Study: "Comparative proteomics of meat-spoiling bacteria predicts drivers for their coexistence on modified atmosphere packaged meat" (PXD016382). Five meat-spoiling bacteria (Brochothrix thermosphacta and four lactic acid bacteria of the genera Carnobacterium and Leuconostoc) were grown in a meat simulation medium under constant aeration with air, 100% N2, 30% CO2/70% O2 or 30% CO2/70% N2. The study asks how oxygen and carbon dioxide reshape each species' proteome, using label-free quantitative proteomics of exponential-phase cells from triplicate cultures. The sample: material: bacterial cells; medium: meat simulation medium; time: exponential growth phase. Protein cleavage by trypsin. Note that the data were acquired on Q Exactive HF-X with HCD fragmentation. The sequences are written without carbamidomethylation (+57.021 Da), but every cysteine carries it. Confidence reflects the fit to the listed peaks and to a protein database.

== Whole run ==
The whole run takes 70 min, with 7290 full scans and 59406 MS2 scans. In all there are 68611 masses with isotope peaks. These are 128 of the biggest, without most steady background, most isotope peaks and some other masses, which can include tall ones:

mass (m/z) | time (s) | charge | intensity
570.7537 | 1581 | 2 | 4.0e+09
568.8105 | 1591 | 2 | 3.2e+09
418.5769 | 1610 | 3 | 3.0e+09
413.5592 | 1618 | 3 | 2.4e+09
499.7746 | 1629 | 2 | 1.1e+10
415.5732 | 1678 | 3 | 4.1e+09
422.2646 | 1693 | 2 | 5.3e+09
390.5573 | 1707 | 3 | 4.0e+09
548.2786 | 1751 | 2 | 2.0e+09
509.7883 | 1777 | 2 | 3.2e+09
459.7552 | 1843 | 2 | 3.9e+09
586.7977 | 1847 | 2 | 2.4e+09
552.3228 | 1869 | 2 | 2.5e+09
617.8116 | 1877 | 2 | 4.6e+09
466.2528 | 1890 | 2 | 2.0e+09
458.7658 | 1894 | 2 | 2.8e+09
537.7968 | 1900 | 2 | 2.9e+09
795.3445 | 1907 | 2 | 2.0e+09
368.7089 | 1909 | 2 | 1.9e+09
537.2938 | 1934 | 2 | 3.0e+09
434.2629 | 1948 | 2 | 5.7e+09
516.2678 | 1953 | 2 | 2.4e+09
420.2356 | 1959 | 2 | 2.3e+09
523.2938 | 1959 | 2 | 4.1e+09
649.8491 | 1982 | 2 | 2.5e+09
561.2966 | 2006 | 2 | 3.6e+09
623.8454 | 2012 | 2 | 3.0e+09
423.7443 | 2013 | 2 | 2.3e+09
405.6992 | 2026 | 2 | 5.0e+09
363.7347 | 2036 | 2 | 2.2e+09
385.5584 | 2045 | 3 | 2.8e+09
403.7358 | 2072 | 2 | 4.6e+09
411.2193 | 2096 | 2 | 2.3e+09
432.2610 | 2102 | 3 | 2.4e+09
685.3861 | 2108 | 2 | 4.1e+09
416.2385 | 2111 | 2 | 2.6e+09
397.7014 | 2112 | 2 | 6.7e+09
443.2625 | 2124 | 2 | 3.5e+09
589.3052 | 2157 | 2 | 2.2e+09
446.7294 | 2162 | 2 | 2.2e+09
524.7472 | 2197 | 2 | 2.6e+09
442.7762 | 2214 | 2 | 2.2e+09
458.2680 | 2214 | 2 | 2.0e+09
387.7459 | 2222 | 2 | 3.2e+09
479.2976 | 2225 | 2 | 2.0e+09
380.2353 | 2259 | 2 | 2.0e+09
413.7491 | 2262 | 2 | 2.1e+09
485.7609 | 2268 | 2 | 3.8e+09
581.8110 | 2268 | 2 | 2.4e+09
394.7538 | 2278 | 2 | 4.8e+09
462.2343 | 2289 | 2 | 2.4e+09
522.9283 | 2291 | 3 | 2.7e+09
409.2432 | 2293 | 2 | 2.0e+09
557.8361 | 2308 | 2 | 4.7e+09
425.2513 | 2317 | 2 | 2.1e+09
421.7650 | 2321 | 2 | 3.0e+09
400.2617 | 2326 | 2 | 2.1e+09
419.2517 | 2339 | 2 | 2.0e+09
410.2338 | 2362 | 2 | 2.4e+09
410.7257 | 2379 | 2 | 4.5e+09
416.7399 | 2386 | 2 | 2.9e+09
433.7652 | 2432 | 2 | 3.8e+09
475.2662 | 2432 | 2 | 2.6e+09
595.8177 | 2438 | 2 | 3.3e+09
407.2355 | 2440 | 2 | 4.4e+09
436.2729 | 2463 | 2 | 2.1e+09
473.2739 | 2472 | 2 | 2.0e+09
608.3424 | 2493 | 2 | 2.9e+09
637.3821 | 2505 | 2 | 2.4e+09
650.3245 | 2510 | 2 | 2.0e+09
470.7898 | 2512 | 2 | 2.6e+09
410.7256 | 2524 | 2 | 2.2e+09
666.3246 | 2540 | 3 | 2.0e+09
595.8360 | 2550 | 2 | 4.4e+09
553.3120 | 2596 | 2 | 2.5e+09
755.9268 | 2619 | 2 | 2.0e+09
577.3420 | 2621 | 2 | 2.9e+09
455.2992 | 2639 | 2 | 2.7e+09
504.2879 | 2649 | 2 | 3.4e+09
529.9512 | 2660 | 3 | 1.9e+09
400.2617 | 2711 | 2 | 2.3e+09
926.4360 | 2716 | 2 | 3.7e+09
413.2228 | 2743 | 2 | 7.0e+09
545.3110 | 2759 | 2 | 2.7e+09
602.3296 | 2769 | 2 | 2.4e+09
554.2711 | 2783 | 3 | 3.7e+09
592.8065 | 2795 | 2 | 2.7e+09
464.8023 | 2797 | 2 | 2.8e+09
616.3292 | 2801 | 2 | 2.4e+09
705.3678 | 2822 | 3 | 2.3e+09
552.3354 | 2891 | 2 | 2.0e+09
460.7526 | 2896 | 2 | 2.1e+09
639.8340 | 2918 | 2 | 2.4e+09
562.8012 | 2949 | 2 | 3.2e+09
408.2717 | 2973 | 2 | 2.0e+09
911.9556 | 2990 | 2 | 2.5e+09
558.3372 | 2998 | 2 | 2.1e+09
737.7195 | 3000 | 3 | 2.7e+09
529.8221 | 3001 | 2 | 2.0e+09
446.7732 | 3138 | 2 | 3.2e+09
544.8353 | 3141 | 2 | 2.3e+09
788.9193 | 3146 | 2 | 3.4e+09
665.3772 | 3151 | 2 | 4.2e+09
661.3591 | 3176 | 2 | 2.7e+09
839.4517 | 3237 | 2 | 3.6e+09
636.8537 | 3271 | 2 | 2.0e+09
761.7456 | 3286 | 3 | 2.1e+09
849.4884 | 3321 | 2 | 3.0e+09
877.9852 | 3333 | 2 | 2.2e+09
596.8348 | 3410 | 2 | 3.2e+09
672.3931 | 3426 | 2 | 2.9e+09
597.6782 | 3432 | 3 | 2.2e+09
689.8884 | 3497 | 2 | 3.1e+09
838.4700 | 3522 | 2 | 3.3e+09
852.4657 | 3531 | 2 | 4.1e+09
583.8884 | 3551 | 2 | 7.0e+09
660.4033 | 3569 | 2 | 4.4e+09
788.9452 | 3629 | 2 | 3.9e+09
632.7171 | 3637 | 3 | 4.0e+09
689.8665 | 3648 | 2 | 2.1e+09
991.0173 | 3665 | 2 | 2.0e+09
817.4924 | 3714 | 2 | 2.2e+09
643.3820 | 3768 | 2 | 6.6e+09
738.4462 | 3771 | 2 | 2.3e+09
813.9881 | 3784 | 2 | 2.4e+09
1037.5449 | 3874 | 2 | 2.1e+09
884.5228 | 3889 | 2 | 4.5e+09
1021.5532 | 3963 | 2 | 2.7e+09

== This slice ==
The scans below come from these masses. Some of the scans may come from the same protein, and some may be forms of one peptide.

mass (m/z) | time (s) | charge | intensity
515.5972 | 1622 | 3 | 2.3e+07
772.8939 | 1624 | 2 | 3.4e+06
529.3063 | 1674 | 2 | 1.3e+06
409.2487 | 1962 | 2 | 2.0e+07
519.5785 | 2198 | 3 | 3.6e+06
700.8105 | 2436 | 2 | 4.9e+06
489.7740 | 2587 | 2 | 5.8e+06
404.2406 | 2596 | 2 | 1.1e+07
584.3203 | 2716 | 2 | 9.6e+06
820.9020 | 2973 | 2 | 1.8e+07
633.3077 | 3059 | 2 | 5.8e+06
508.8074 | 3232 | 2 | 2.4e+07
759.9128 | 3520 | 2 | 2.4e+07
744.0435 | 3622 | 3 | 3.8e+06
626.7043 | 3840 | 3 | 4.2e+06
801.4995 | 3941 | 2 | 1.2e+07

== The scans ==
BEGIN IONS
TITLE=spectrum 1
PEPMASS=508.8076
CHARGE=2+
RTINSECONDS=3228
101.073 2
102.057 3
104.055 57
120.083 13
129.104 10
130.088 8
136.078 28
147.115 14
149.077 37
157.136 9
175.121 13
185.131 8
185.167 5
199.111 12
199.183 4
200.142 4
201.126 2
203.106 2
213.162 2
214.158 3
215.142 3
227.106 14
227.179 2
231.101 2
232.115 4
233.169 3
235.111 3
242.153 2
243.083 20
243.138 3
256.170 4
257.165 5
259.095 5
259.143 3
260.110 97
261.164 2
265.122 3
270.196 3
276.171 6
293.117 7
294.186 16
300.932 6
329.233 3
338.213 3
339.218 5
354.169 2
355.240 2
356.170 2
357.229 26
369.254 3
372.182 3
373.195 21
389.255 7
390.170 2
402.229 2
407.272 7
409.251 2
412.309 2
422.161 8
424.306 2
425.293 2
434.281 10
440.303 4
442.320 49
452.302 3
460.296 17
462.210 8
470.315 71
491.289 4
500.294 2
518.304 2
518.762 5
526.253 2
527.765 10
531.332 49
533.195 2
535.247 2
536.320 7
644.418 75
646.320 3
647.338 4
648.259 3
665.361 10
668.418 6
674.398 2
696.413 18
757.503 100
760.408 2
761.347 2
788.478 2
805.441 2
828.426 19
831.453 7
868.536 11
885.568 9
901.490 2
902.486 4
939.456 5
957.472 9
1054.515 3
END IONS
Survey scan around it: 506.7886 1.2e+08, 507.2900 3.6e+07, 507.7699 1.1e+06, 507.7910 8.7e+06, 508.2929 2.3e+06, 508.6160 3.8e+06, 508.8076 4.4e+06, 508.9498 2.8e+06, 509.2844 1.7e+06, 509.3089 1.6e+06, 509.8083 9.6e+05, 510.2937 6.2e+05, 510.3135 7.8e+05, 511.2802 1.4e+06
Peak annotations:
- 101.073: immonium Q
- 104.055: immonium M
- 157.136: internal LA-CO
- 175.121: y1
- 185.131: internal LA
- 199.183: internal IL-CO
- 214.158: internal QI-CO
- 215.142: internal LT
- 227.179: internal IL
- 232.115: a2
- 242.153: internal QI
- 243.083: b2-NH3
- 256.170: internal LAA
- 257.165: y5-H2O++
- 259.143: y2-NH3
- 260.110: b2
- 276.171: y2
- 355.240: internal QIL
- 356.170: b3-NH3
- 369.254: internal ILAA
- 373.195: b3
- 389.255: y3
- 434.281: y8-H2O++
- 460.296: y4
- 500.294: precursor-NH3++
- 531.332: y5
- 644.418: y6
- 757.503: y7
- 868.536: y8-NH3
- 885.568: y8
Assignment: MQILAALTR - 99%
From: Putative SNF2 family N-terminal domain protein (BTBSAS_190028, A0A2X0QGL6)

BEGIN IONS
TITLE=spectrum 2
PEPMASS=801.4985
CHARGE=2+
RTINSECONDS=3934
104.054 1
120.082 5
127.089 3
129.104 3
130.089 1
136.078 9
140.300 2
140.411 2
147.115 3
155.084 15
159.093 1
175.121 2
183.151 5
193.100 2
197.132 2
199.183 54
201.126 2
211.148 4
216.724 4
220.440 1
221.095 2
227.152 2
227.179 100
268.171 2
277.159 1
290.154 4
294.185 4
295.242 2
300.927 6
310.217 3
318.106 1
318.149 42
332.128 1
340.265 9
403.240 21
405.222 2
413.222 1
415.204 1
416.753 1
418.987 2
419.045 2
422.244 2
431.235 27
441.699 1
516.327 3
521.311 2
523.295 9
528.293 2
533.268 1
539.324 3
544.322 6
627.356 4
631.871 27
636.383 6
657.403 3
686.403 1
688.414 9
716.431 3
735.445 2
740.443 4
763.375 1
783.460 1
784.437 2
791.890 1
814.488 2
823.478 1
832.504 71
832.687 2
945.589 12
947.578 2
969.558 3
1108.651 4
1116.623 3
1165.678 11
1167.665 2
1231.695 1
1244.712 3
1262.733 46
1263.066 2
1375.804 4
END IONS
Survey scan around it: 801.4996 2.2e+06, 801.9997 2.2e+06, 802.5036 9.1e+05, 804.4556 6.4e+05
Peak annotations:
- 120.082: immonium F
- 127.089: internal PG-CO
- 129.104: y1-H2O
- 130.089: y1-NH3
- 136.078: immonium Y
- 147.115: y1
- 155.084: internal PG
- 183.151: internal LP-CO
- 193.100: internal GY-CO
- 197.132: internal PV
- 199.183: a2
- 211.148: internal LP
- 221.095: internal GY
- 227.179: b2
- 268.171: internal LPG
- 277.159: y2-NH3
- 294.185: y2
- 310.217: internal LPV
- 318.149: internal PGY
- 340.265: b3
- 405.222: y3-NH3
- 416.753: y7++
- 422.244: y3
- 431.235: internal LPGY
- 523.295: y4
- 528.293: internal PGYLP
- 539.324: internal PVLTQ
- 627.356: internal PGYLPV
- 631.871: y11++
- 636.383: y5
- 657.403: b6
- 688.414: y12++
- 735.445: y6
- 814.488: y7-H2O
- 832.504: y7
- 945.589: y8
- 1108.651: y9
- 1165.678: y10
- 1244.712: y11-H2O
- 1262.733: y11
- 1375.804: y12
Assignment: IILPGYLPVLTQFK - 99%
From: Putative SNF2 family N-terminal domain protein (BTBSAS_190028, A0A2X0QGL6)

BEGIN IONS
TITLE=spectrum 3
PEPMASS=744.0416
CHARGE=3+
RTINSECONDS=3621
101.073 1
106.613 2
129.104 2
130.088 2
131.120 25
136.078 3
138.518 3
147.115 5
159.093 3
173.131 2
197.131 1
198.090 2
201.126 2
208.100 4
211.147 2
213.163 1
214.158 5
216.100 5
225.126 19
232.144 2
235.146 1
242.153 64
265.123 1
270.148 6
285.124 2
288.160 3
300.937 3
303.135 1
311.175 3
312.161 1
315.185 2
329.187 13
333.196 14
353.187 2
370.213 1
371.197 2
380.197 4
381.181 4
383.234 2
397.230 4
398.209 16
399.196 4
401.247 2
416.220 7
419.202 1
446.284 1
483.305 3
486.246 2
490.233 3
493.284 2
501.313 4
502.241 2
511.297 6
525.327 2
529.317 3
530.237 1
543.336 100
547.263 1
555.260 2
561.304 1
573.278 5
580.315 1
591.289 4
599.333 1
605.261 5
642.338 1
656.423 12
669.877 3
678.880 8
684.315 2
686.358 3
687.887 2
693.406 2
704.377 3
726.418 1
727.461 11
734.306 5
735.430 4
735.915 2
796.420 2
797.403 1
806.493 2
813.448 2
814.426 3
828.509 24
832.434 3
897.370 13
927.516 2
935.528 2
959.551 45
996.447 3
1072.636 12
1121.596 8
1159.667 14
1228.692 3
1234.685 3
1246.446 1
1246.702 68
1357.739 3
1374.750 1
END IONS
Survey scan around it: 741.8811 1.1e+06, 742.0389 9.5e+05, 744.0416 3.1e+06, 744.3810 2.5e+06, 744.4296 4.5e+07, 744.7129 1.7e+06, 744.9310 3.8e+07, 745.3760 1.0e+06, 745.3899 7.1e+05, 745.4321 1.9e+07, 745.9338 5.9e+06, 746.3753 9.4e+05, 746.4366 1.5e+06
Peak annotations:
- 136.078: immonium Y
- 173.131: a2
- 201.126: b2
- 232.144: y2
- 303.135: y5++
- 490.233: y4
- 561.304: b10++
- 580.315: b5
- 605.261: y5
- 693.406: b6
- 734.306: y6
- 806.493: b7
- 897.370: y7
- 935.528: b8
- 996.447: y8
- 1121.596: b10
- 1234.685: b11
Assignment: SLIEHILEGELVYEDEEGR - 90%
From: Putative SNF2 family N-terminal domain protein (BTBSAS_190028, A0A2X0QGL6)
Probably mixed in: IQSSIMTAIPLWK, 2+, precursor 744.43. Ions: y1 147.115, b2 242.153, b3 329.187, y2 333.196, b4 416.220, y3 446.284, y4 543.336, y5 656.423, y6 727.461, y7 828.509, b8 832.434, y8 959.551, y9 1072.636, y10 1159.667, y11 1246.702

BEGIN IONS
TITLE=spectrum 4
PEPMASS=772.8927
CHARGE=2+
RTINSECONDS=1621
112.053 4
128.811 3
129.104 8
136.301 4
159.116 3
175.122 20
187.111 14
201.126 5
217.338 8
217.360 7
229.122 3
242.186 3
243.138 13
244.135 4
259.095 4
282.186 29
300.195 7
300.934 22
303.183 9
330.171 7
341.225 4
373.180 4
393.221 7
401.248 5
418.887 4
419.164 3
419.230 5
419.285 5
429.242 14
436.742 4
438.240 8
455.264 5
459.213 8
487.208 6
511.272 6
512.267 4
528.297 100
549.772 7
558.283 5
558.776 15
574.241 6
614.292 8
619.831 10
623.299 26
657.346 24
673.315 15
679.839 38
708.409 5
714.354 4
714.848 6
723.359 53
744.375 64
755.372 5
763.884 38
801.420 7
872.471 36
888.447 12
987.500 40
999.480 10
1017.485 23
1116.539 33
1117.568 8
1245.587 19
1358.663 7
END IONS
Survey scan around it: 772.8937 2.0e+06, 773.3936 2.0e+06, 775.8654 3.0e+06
Peak annotations:
- 159.116: a2
- 175.122: y1
- 187.111: b2
- 201.126: internal SL
- 243.138: internal LE
- 244.135: internal DK
- 259.095: internal EE
- 282.186: b3-H2O
- 300.195: b3
- 303.183: y2
- 330.171: internal SLE
- 373.180: internal EDK
- 401.248: a4
- 429.242: b4
- 436.742: y7++
- 459.213: internal SLEE
- 487.208: internal LEED
- 511.272: y4-NH3
- 528.297: y4
- 549.772: y9-H2O++
- 558.283: b5
- 558.776: y9++
- 614.292: y10-H2O++
- 623.299: y10++
- 657.346: y5
- 673.315: b6
- 679.839: y11++
- 714.354: y12-H2O++
- 714.848: y12-NH3++
- 723.359: y12++
- 744.375: y6
- 763.884: precursor-H2O++
- 801.420: b7
- 872.471: y7
- 888.447: b8
- 987.500: y8
- 999.480: b9-H2O
- 1017.485: b9
- 1116.539: y9
- 1245.587: y10
- 1358.663: y11
Assignment: VSLEEDKSEPQQR - 99%
From: Putative SNF2 family N-terminal domain protein (BTBSAS_190028, A0A2X0QGL6)

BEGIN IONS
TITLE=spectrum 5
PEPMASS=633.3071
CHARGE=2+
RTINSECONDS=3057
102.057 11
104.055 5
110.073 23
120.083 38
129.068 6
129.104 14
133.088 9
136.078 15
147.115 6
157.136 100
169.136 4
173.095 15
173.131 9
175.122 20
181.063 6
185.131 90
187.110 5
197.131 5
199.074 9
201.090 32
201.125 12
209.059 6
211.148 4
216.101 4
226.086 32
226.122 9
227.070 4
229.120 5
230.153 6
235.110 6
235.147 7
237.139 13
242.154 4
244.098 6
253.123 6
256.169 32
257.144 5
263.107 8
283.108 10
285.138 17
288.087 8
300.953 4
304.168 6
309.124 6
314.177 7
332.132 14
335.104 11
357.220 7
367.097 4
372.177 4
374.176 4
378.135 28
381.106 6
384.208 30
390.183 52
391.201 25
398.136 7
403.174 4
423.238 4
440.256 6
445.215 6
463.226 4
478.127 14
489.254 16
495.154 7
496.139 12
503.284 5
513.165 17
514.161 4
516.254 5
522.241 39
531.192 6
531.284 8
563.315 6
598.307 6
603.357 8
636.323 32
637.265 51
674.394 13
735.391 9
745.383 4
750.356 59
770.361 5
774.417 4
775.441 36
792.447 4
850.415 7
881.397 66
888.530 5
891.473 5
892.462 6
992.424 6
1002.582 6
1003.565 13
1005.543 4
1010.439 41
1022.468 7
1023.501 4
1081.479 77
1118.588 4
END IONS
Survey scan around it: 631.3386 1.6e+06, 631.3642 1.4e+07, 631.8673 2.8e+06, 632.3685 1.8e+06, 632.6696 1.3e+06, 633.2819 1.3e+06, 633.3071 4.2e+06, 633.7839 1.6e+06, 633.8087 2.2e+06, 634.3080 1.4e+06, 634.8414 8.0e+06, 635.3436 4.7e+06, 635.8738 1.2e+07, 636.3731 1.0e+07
Peak annotations:
- 102.057: immonium E
- 104.055: immonium M
- 157.136: a2
- 173.095: internal AE-CO
- 175.122: y1
- 185.131: b2
- 201.090: internal AE
- 201.125: internal LD-CO
- 229.120: internal LD
- 256.169: b3
- 304.168: y2
- 314.177: internal LAE
- 332.132: internal AEM
- 374.176: y3-NH3
- 391.201: y3
- 445.215: internal LAEM
- 516.254: b5
- 522.241: y4
- 637.265: y5
- 750.356: y6
- 881.397: y7
- 992.424: y8-H2O
- 1010.439: y8
- 1081.479: y9
Assignment: ALAEMLDMSER - 99%
From: Uncharacterized protein (CNY62_07310, A0A1D2LG39)
Probably mixed in: FDDITASLVER, 2+, precursor 633.33. Ions: b2 263.107, b3 378.135, y5 603.357, y6 674.394, y7 775.441, y8 888.530, y10 1118.588

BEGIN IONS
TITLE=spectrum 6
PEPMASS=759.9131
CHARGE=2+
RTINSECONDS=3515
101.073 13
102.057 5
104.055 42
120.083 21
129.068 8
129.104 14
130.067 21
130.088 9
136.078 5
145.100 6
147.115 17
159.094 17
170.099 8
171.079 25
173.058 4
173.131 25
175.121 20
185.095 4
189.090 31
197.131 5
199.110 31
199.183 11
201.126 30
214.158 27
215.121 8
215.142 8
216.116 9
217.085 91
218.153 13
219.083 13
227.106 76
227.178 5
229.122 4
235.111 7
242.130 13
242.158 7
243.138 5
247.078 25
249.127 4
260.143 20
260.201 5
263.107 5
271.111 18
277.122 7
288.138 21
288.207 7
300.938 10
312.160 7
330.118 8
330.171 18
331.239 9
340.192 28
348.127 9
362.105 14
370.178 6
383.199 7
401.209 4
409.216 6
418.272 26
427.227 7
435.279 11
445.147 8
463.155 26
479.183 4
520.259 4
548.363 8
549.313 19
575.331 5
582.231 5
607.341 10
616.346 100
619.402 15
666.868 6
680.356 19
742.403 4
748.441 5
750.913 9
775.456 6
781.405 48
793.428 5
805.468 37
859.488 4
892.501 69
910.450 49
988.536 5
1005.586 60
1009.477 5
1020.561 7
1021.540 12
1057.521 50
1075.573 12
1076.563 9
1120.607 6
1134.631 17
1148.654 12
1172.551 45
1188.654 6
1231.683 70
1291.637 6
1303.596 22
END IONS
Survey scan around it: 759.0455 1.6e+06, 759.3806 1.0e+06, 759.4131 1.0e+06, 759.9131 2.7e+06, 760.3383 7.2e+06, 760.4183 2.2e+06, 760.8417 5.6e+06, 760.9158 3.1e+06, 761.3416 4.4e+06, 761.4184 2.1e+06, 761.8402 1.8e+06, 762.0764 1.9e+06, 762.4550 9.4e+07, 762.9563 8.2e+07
Peak annotations:
- 102.057: immonium E
- 120.083: immonium F
- 159.094: immonium W
- 175.121: y1
- 260.143: a2
- 288.138: b2
- 288.207: y2
- 312.160: internal ELS-H2O
- 330.171: internal ELS
- 340.192: internal PEL
- 427.227: internal PELS
- 435.279: y3
- 548.363: y4
- 607.341: y11-H2O++
- 616.346: y11++
- 619.402: y5
- 666.868: y12++
- 748.441: y6
- 750.913: precursor-H2O++
- 805.468: y7
- 892.501: y8
- 1005.586: y9
- 1134.631: y10
- 1231.683: y11
Assignment: WTPELSGEALFIR - 99%
From: Putative SNF2 family N-terminal domain protein (BTBSAS_190028, A0A2X0QGL6)

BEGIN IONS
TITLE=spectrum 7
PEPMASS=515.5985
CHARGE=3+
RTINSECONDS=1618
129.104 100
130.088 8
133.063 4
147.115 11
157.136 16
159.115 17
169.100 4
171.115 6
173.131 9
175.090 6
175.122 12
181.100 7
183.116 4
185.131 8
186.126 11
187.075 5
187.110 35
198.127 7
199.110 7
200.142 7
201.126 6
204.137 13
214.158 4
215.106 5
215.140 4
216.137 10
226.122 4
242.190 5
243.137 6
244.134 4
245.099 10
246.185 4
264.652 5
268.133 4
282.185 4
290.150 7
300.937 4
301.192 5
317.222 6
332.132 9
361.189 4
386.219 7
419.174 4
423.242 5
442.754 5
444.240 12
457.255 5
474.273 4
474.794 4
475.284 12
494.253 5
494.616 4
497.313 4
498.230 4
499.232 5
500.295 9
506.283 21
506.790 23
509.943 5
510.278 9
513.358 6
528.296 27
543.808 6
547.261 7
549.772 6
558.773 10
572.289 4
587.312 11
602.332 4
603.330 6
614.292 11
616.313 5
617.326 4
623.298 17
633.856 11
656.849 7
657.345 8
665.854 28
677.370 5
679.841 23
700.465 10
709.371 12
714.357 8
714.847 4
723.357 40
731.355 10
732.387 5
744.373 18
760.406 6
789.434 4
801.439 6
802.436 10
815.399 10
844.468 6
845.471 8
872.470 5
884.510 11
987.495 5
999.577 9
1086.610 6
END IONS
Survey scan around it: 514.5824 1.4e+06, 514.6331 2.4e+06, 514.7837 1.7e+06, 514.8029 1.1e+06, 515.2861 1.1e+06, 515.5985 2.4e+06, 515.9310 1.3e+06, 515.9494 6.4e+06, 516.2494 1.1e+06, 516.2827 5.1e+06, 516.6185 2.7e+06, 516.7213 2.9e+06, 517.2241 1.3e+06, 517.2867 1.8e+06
The same neutral mass as scan 4, at another charge and at about the same time. The peaks in common include scan 4's y5, y6, y7, y8, y9++, y10++, y11++ and y12++.
Peak annotations:
- 159.115: a2
- 169.100: b2-H2O
- 175.122: y1
- 187.110: b2
- 264.652: y4++
- 282.185: b3-H2O
- 494.253: y8++
- 528.296: y4
- 549.772: y9-H2O++
- 558.773: y9++
- 614.292: y10-H2O++
- 623.298: y10++
- 657.345: y5
- 679.841: y11++
- 714.357: y12-H2O++
- 714.847: y12-NH3++
- 723.357: y12++
- 744.373: y6
- 872.470: y7
- 987.495: y8
Assignment: VSLEEDKSEPQQR - 99%
From: Putative SNF2 family N-terminal domain protein (BTBSAS_190028, A0A2X0QGL6)

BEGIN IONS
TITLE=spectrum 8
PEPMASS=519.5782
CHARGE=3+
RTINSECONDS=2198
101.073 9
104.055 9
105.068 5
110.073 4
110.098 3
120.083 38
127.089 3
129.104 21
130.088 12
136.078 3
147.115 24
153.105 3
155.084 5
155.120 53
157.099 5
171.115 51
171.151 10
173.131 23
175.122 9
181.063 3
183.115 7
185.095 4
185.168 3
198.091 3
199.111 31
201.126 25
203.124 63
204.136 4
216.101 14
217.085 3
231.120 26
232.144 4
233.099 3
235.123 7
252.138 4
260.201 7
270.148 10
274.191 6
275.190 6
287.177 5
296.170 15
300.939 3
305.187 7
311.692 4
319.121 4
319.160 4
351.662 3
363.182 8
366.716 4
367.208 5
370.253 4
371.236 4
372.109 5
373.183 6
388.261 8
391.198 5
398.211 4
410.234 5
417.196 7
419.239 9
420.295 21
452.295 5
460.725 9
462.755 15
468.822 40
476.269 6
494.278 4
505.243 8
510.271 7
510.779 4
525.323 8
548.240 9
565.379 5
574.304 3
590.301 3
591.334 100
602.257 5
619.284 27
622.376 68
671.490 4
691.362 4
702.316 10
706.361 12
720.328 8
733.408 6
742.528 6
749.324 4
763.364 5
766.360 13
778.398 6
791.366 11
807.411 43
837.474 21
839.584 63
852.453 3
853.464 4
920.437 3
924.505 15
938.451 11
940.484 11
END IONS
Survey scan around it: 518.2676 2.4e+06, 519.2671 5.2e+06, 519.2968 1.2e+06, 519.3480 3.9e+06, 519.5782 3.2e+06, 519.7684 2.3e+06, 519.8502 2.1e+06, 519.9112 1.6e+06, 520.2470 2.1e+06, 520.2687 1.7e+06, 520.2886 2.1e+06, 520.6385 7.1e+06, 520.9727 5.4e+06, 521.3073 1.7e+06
Peak annotations:
- 104.055: immonium M
- 120.083: immonium F
- 175.122: y1
- 351.662: b6-H2O++
- 391.198: y3
- 417.196: b3
- 505.243: y4
- 548.240: b4
- 602.257: y5-NH3
- 619.284: y5
- 702.316: b6-H2O
- 720.328: b6
- 766.360: y6
- 791.366: b7
- 920.437: y8-H2O
- 938.451: y8
Assignment: RMEMATAFNNSER - 90%
From: Putative SNF2 family N-terminal domain protein (BTBSAS_190028, A0A2X0QGL6)
Probably mixed in: VMTDPYVGR, 2+, precursor 519.27. Ions: b2 231.120, y2 232.144, y4 494.278, y5 591.334, y6 706.361, y7 807.411

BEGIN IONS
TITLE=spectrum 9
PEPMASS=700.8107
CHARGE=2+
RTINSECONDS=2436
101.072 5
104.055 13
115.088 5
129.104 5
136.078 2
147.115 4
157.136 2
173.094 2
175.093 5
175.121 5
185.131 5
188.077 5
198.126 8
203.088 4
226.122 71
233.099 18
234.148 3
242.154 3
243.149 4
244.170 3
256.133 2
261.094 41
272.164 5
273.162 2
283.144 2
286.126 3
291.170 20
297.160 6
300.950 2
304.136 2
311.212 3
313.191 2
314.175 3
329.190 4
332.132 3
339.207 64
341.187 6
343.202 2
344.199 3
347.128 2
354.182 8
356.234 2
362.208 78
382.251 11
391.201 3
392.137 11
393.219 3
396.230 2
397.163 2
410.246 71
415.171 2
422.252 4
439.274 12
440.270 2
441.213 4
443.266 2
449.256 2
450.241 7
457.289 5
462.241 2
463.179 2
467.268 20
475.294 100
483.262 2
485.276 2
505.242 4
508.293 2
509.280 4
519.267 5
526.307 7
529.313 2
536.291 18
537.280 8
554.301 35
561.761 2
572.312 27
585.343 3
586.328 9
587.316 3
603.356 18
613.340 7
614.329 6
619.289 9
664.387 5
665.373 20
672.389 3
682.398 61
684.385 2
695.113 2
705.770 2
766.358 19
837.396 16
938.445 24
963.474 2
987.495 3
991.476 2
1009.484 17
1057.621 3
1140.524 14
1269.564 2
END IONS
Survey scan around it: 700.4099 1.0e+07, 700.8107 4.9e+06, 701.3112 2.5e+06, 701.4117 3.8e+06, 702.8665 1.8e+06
Relative to scan 8, this peptide measures about 156.11 Da lighter. The peaks in common include that scan's y1, y3, y4, y5, y6 and y8. Shifted by that mass: that scan's b3 to 261.094 (b2 here), b4 to 392.137 (b3 here).
Peak annotations:
- 104.055: immonium M
- 175.121: y1
- 233.099: a2
- 261.094: b2
- 391.201: y3
- 392.137: b3
- 463.179: b4
- 505.242: y4
- 561.761: y10-H2O++
- 619.289: y5
- 766.358: y6
- 837.396: y7
- 938.445: y8
- 991.476: y9-H2O
- 1009.484: y9
- 1140.524: y10
- 1269.564: y11
Assignment: MEMATAFNNSER - 99%
From: Putative SNF2 family N-terminal domain protein (BTBSAS_190028, A0A2X0QGL6)

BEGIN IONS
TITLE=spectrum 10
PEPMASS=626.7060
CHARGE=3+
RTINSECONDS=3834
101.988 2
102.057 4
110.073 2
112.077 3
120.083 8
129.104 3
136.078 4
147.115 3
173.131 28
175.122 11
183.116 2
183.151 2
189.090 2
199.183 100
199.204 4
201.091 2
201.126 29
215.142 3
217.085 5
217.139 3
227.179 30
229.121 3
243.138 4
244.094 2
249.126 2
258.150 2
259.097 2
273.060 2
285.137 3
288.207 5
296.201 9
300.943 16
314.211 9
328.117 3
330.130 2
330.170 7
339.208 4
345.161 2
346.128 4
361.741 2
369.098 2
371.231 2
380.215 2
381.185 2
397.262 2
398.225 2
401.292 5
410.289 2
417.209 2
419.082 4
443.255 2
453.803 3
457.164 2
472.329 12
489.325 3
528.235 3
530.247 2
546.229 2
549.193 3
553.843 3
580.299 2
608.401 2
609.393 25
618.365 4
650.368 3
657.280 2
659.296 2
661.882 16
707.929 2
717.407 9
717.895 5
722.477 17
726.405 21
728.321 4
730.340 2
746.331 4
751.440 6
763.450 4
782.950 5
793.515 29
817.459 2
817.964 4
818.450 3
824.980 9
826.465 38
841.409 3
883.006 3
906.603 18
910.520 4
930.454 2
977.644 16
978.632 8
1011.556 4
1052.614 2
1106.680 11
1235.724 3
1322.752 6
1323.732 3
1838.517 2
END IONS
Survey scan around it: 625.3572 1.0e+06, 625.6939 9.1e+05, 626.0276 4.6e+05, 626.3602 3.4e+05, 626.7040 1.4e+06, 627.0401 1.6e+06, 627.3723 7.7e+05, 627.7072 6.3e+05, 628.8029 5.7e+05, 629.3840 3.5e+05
Peak annotations:
- 102.057: immonium E
- 110.073: immonium H
- 173.131: internal IS-CO
- 175.122: y1
- 183.116: internal IS-H2O
- 189.090: internal ES-CO
- 199.183: a2
- 201.091: internal EA
- 201.126: internal IS
- 215.142: internal LE-CO
- 217.085: internal ES
- 227.179: b2
- 243.138: internal LE
- 259.097: internal EE
- 288.207: y2
- 296.201: b3-H2O
- 314.211: b3
- 328.117: internal ESE-H2O
- 330.170: internal SLE
- 346.128: internal ESE
- 361.741: y6++
- 397.262: y7++
- 401.292: y3
- 443.255: internal ISLE
- 453.803: y8++
- 472.329: y4
- 489.325: y9++
- 553.843: y10++
- 609.393: y5
- 618.365: y11++
- 661.882: y12++
- 717.407: y13-H2O++
- 717.895: y13-NH3++
- 722.477: y6
- 726.405: y13++
- 782.950: y14++
- 793.515: y7
- 817.459: y15-H2O++
- 817.964: y15-NH3++
- 826.465: y15++
- 883.006: y16++
- 906.603: y8
- 977.644: y9
- 1106.680: y10
- 1235.724: y11
- 1322.752: y12
Assignment: LISLESEEALALHALLR - 99%
From: Putative SNF2 family N-terminal domain protein (BTBSAS_190028, A0A2X0QGL6)

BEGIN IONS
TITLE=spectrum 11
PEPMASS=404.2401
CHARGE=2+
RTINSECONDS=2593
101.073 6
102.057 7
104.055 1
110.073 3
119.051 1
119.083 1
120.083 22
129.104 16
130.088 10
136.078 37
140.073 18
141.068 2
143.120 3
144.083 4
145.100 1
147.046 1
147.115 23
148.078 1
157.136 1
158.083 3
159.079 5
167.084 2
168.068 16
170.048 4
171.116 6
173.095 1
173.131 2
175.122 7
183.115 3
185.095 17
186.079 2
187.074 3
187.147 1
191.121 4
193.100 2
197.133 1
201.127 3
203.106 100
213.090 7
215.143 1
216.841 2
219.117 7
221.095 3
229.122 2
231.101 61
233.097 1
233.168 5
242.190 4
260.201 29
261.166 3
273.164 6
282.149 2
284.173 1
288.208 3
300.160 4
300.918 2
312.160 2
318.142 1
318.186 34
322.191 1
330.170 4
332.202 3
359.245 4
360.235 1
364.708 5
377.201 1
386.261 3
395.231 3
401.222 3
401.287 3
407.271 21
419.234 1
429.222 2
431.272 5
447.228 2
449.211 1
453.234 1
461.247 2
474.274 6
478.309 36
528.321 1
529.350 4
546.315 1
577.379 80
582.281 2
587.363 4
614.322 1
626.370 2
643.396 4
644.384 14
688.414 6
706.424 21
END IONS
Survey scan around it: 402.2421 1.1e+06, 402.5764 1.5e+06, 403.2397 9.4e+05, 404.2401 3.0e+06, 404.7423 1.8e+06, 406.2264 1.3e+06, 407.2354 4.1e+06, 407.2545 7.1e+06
Peak annotations:
- 102.057: immonium E
- 120.083: immonium F
- 129.104: y1-H2O
- 130.088: y1-NH3
- 143.120: internal VA-CO
- 147.115: y1
- 171.116: internal VA
- 191.121: internal AF-CO
- 201.127: internal EV-CO
- 203.106: a2
- 213.090: b2-H2O
- 219.117: internal AF
- 229.122: internal EV
- 231.101: b2
- 233.168: internal FL-CO
- 242.190: y2-H2O
- 260.201: y2
- 261.166: internal FL
- 282.149: internal EVA-H2O
- 300.160: internal EVA
- 312.160: b3-H2O
- 318.186: internal VAF
- 330.170: b3
- 332.202: internal AFL
- 395.231: precursor-H2O++
- 407.271: y3
- 431.272: internal VAFL
- 447.228: internal EVAF
- 478.309: y4
- 577.379: y5
- 688.414: y6-H2O
- 706.424: y6
Assignment: TEVAFLK - 99%
From: Uncharacterized protein (CNY62_07310, A0A1D2LG39)
Probably mixed in: YGLDALR, 2+, precursor 404.23. Ions: y1 175.122, b2 221.095, y2 288.208, y3 359.245, b4 449.211, y4 474.274, y5 587.363, y6 644.384

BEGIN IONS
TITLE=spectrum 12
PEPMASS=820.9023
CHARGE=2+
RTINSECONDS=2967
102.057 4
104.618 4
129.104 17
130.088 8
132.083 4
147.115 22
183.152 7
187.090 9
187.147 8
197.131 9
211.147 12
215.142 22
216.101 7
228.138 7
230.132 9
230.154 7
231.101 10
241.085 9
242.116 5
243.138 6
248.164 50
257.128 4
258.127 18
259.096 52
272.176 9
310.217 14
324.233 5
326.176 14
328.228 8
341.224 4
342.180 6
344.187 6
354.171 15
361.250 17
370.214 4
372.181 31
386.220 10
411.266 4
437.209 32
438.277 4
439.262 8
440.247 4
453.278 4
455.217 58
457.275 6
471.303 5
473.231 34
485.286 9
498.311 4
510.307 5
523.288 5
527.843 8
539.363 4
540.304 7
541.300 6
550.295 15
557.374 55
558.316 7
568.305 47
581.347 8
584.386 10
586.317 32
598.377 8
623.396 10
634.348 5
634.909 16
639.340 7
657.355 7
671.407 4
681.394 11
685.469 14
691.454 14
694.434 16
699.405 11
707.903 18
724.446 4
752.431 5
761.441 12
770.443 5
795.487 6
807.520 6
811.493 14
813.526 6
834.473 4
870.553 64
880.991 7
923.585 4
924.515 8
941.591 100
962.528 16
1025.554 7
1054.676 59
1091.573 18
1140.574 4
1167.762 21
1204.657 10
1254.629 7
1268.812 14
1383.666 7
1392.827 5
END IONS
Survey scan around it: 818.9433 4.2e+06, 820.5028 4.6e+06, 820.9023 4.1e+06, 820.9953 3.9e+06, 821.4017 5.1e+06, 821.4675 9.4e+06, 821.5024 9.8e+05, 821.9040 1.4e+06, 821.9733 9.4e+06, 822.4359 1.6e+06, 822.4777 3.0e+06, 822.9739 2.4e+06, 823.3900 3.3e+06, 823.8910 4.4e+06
Peak annotations:
- 102.057: immonium E
- 230.132: a2
- 258.127: b2
- 272.176: y2
- 386.220: y3
- 485.286: y4
- 581.347: y5-NH3
- 598.377: y5
- 761.441: y6
- 924.515: y7
- 1025.554: y8
- 1140.574: y9
- 1254.629: y10
- 1383.666: y11
Assignment: AWENDTYYIVNPR - 90%
From: Putative SNF2 family N-terminal domain protein (BTBSAS_190028, A0A2X0QGL6)
Probably mixed in: VGAPLIEGATVTGTVEK, 2+, precursor 821.47. Ions: y1 147.115, b3 228.138, b5 438.277, y6 634.348, y8 834.473, y10 962.528, y11 1091.573, y12 1204.657

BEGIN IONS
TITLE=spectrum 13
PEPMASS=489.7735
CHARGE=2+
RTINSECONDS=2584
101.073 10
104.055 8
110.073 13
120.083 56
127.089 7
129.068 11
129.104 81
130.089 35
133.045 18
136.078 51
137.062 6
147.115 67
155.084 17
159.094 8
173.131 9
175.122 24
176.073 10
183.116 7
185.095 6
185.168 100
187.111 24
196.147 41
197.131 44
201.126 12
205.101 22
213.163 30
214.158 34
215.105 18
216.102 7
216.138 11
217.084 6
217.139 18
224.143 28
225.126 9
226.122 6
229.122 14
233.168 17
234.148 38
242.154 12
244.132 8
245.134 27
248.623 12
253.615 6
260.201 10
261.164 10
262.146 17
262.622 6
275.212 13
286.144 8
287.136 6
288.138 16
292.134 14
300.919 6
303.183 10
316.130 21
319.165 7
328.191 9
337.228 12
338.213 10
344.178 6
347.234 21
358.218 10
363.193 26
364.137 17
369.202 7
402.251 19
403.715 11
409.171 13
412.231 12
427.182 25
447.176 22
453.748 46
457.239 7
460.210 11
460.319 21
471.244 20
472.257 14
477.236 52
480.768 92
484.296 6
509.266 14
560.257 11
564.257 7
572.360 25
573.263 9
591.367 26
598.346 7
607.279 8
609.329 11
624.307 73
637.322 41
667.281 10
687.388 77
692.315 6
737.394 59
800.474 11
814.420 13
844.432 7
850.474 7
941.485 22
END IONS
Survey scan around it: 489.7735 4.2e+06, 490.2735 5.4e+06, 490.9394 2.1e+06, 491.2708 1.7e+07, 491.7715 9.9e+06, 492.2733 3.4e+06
Peak annotations:
- 101.073: a1
- 120.083: immonium F
- 129.104: y1-H2O
- 130.089: y1-NH3
- 147.115: y1
- 214.158: a2
- 224.143: b2-H2O
- 225.126: b2-NH3
- 242.154: b2
- 244.132: y2-H2O
- 262.146: y2
- 337.228: b3-H2O
- 338.213: b3-NH3
- 363.193: y3
- 369.202: y6++
- 460.210: y4-NH3
- 477.236: y4
- 480.768: precursor-H2O++
- 484.296: b4-H2O
- 598.346: b5-H2O
- 607.279: y5-NH3
- 624.307: y5
- 737.394: y6
- 814.420: b7-H2O
- 850.474: y7
Assignment: QLLFNTDK - 99%
From: Putative SNF2 family N-terminal domain protein (BTBSAS_190028, A0A2X0QGL6)

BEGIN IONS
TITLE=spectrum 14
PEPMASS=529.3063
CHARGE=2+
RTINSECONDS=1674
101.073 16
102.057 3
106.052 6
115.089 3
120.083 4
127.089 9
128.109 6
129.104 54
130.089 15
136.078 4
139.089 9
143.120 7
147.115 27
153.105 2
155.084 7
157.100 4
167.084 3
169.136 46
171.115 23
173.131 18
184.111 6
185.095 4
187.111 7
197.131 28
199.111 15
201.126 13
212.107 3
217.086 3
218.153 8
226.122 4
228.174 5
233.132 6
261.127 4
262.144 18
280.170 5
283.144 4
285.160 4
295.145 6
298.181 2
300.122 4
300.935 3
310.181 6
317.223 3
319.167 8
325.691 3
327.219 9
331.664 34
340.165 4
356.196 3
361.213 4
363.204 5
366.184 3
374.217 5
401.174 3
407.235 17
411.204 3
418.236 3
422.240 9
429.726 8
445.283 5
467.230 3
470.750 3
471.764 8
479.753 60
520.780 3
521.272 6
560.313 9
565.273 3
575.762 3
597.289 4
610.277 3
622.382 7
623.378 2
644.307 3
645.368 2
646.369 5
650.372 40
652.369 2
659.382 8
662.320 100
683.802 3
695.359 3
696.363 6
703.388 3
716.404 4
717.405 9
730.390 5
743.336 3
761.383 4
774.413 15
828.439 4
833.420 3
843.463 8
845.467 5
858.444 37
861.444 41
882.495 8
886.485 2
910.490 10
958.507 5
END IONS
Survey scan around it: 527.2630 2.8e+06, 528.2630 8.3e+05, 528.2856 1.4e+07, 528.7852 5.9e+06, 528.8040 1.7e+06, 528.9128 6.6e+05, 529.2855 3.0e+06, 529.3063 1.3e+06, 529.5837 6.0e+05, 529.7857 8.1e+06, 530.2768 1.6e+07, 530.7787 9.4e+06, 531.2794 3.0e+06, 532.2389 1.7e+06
Peak annotations: none made
Assignment: no confident match

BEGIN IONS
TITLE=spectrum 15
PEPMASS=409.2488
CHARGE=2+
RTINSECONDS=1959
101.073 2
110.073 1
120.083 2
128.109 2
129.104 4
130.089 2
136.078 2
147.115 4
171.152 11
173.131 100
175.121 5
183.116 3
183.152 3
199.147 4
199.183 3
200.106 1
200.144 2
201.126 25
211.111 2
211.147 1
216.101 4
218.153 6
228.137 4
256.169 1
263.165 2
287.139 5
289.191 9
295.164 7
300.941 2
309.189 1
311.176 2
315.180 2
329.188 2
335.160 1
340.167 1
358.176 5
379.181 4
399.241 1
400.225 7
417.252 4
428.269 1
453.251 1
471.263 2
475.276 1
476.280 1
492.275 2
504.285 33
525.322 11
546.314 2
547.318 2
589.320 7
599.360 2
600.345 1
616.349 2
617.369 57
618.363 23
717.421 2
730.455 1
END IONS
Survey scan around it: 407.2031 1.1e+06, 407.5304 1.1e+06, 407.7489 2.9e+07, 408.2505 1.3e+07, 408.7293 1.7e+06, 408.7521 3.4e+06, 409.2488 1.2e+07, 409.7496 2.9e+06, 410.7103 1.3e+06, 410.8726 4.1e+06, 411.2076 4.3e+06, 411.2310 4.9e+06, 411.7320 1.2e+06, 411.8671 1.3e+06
Peak annotations:
- 101.073: immonium Q
- 129.104: y1-H2O
- 130.089: y1-NH3
- 147.115: y1
- 173.131: a2
- 183.116: b2-H2O
- 200.106: internal QA
- 200.144: y2-H2O
- 201.126: b2
- 216.101: internal SQ
- 218.153: y2
- 287.139: internal SQA
- 289.191: y3
- 309.189: y6++
- 311.176: internal ISQ-H2O
- 329.188: internal ISQ
- 358.176: internal SQAA
- 399.241: y4-H2O
- 400.225: y4-NH3
- 417.252: y4
- 504.285: y5
- 599.360: y6-H2O
- 600.345: b6
- 617.369: y6
- 730.455: y7
Assignment: SLISQAAK - 99%
From: Putative SNF2 family N-terminal domain protein (BTBSAS_190028, A0A2X0QGL6)

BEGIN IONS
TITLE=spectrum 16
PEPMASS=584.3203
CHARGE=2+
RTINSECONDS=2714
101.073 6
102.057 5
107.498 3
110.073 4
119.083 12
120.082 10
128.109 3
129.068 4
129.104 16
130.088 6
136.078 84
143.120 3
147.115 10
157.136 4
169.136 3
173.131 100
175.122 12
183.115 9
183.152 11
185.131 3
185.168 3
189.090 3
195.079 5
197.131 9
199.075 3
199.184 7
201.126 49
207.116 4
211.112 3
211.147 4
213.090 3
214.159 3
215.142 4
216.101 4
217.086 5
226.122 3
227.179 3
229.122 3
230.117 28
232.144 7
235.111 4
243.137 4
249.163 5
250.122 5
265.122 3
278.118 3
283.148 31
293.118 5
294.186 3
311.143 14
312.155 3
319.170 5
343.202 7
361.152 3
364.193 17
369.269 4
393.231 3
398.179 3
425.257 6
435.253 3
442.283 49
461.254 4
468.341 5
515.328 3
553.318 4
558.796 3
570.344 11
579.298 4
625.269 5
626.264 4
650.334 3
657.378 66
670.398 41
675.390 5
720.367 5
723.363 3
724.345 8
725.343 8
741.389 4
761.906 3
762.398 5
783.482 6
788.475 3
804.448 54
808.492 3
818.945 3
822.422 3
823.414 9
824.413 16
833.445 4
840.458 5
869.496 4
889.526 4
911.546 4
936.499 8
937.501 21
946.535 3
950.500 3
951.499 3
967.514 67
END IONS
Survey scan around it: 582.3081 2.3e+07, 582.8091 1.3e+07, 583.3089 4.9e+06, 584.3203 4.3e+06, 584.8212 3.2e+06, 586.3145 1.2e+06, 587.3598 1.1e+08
Peak annotations:
- 101.073: immonium Q
- 120.082: immonium F
- 136.078: immonium Y
- 173.131: a2
- 175.122: y1
- 183.115: b2-H2O
- 183.152: internal PI-CO
- 201.126: b2
- 207.116: internal FS-CO
- 211.147: internal PI
- 216.101: internal SQ
- 226.122: internal QP
- 232.144: y2
- 235.111: internal FS
- 283.148: internal YF-CO
- 311.143: internal YF
- 364.193: b3
- 398.179: internal YFS
- 425.257: y4-NH3
- 442.283: y4
- 553.318: y5-NH3
- 570.344: y5
- 657.378: y6
- 804.448: y7
- 823.414: b7
- 936.499: b8
- 967.514: y8
Assignment: SIYFSQPIGR - 99%
From: Uncharacterized protein (CNY62_07310, A0A1D2LG39)

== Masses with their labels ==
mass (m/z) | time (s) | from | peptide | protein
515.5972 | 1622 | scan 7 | VSLEEDKSEPQQR | Putative SNF2 family N-terminal domain protein (A0A2X0QGL6)
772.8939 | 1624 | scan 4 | VSLEEDKSEPQQR | Putative SNF2 family N-terminal domain protein (A0A2X0QGL6)
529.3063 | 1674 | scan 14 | unassigned | -
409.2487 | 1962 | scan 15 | SLISQAAK | Putative SNF2 family N-terminal domain protein (A0A2X0QGL6)
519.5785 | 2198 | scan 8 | RMEMATAFNNSER | Putative SNF2 family N-terminal domain protein (A0A2X0QGL6)
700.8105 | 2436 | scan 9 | MEMATAFNNSER | Putative SNF2 family N-terminal domain protein (A0A2X0QGL6)
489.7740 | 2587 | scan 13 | QLLFNTDK | Putative SNF2 family N-terminal domain protein (A0A2X0QGL6)
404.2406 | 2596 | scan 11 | TEVAFLK | Uncharacterized protein (A0A1D2LG39)
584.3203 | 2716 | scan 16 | SIYFSQPIGR | Uncharacterized protein (A0A1D2LG39)
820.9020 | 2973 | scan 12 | AWENDTYYIVNPR | Putative SNF2 family N-terminal domain protein (A0A2X0QGL6)
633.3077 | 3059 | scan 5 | ALAEMLDMSER | Uncharacterized protein (A0A1D2LG39)
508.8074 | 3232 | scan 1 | MQILAALTR | Putative SNF2 family N-terminal domain protein (A0A2X0QGL6)
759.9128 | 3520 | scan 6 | WTPELSGEALFIR | Putative SNF2 family N-terminal domain protein (A0A2X0QGL6)
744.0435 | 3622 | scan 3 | SLIEHILEGELVYEDEEGR | Putative SNF2 family N-terminal domain protein (A0A2X0QGL6)
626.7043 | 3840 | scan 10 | LISLESEEALALHALLR | Putative SNF2 family N-terminal domain protein (A0A2X0QGL6)
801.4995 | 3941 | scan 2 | IILPGYLPVLTQFK | Putative SNF2 family N-terminal domain protein (A0A2X0QGL6)

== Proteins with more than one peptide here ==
- Scans 1, 2, 3, 4, 6, 7, 8, 9, 10, 12, 13 and 15: 11 peptides of Putative SNF2 family N-terminal domain protein (BTBSAS_190028, A0A2X0QGL6). These scans cover residues 151-163, 384-396, 490-525, 724-731, 759-772, 828-849, 924-936 and 1032-1039 of its 1041 residues.
- Scans 5, 11 and 16: 3 peptides of Uncharacterized protein (CNY62_07310, A0A1D2LG39). These scans cover residues 28-37, 39-49 and 53-59 of its 341 residues.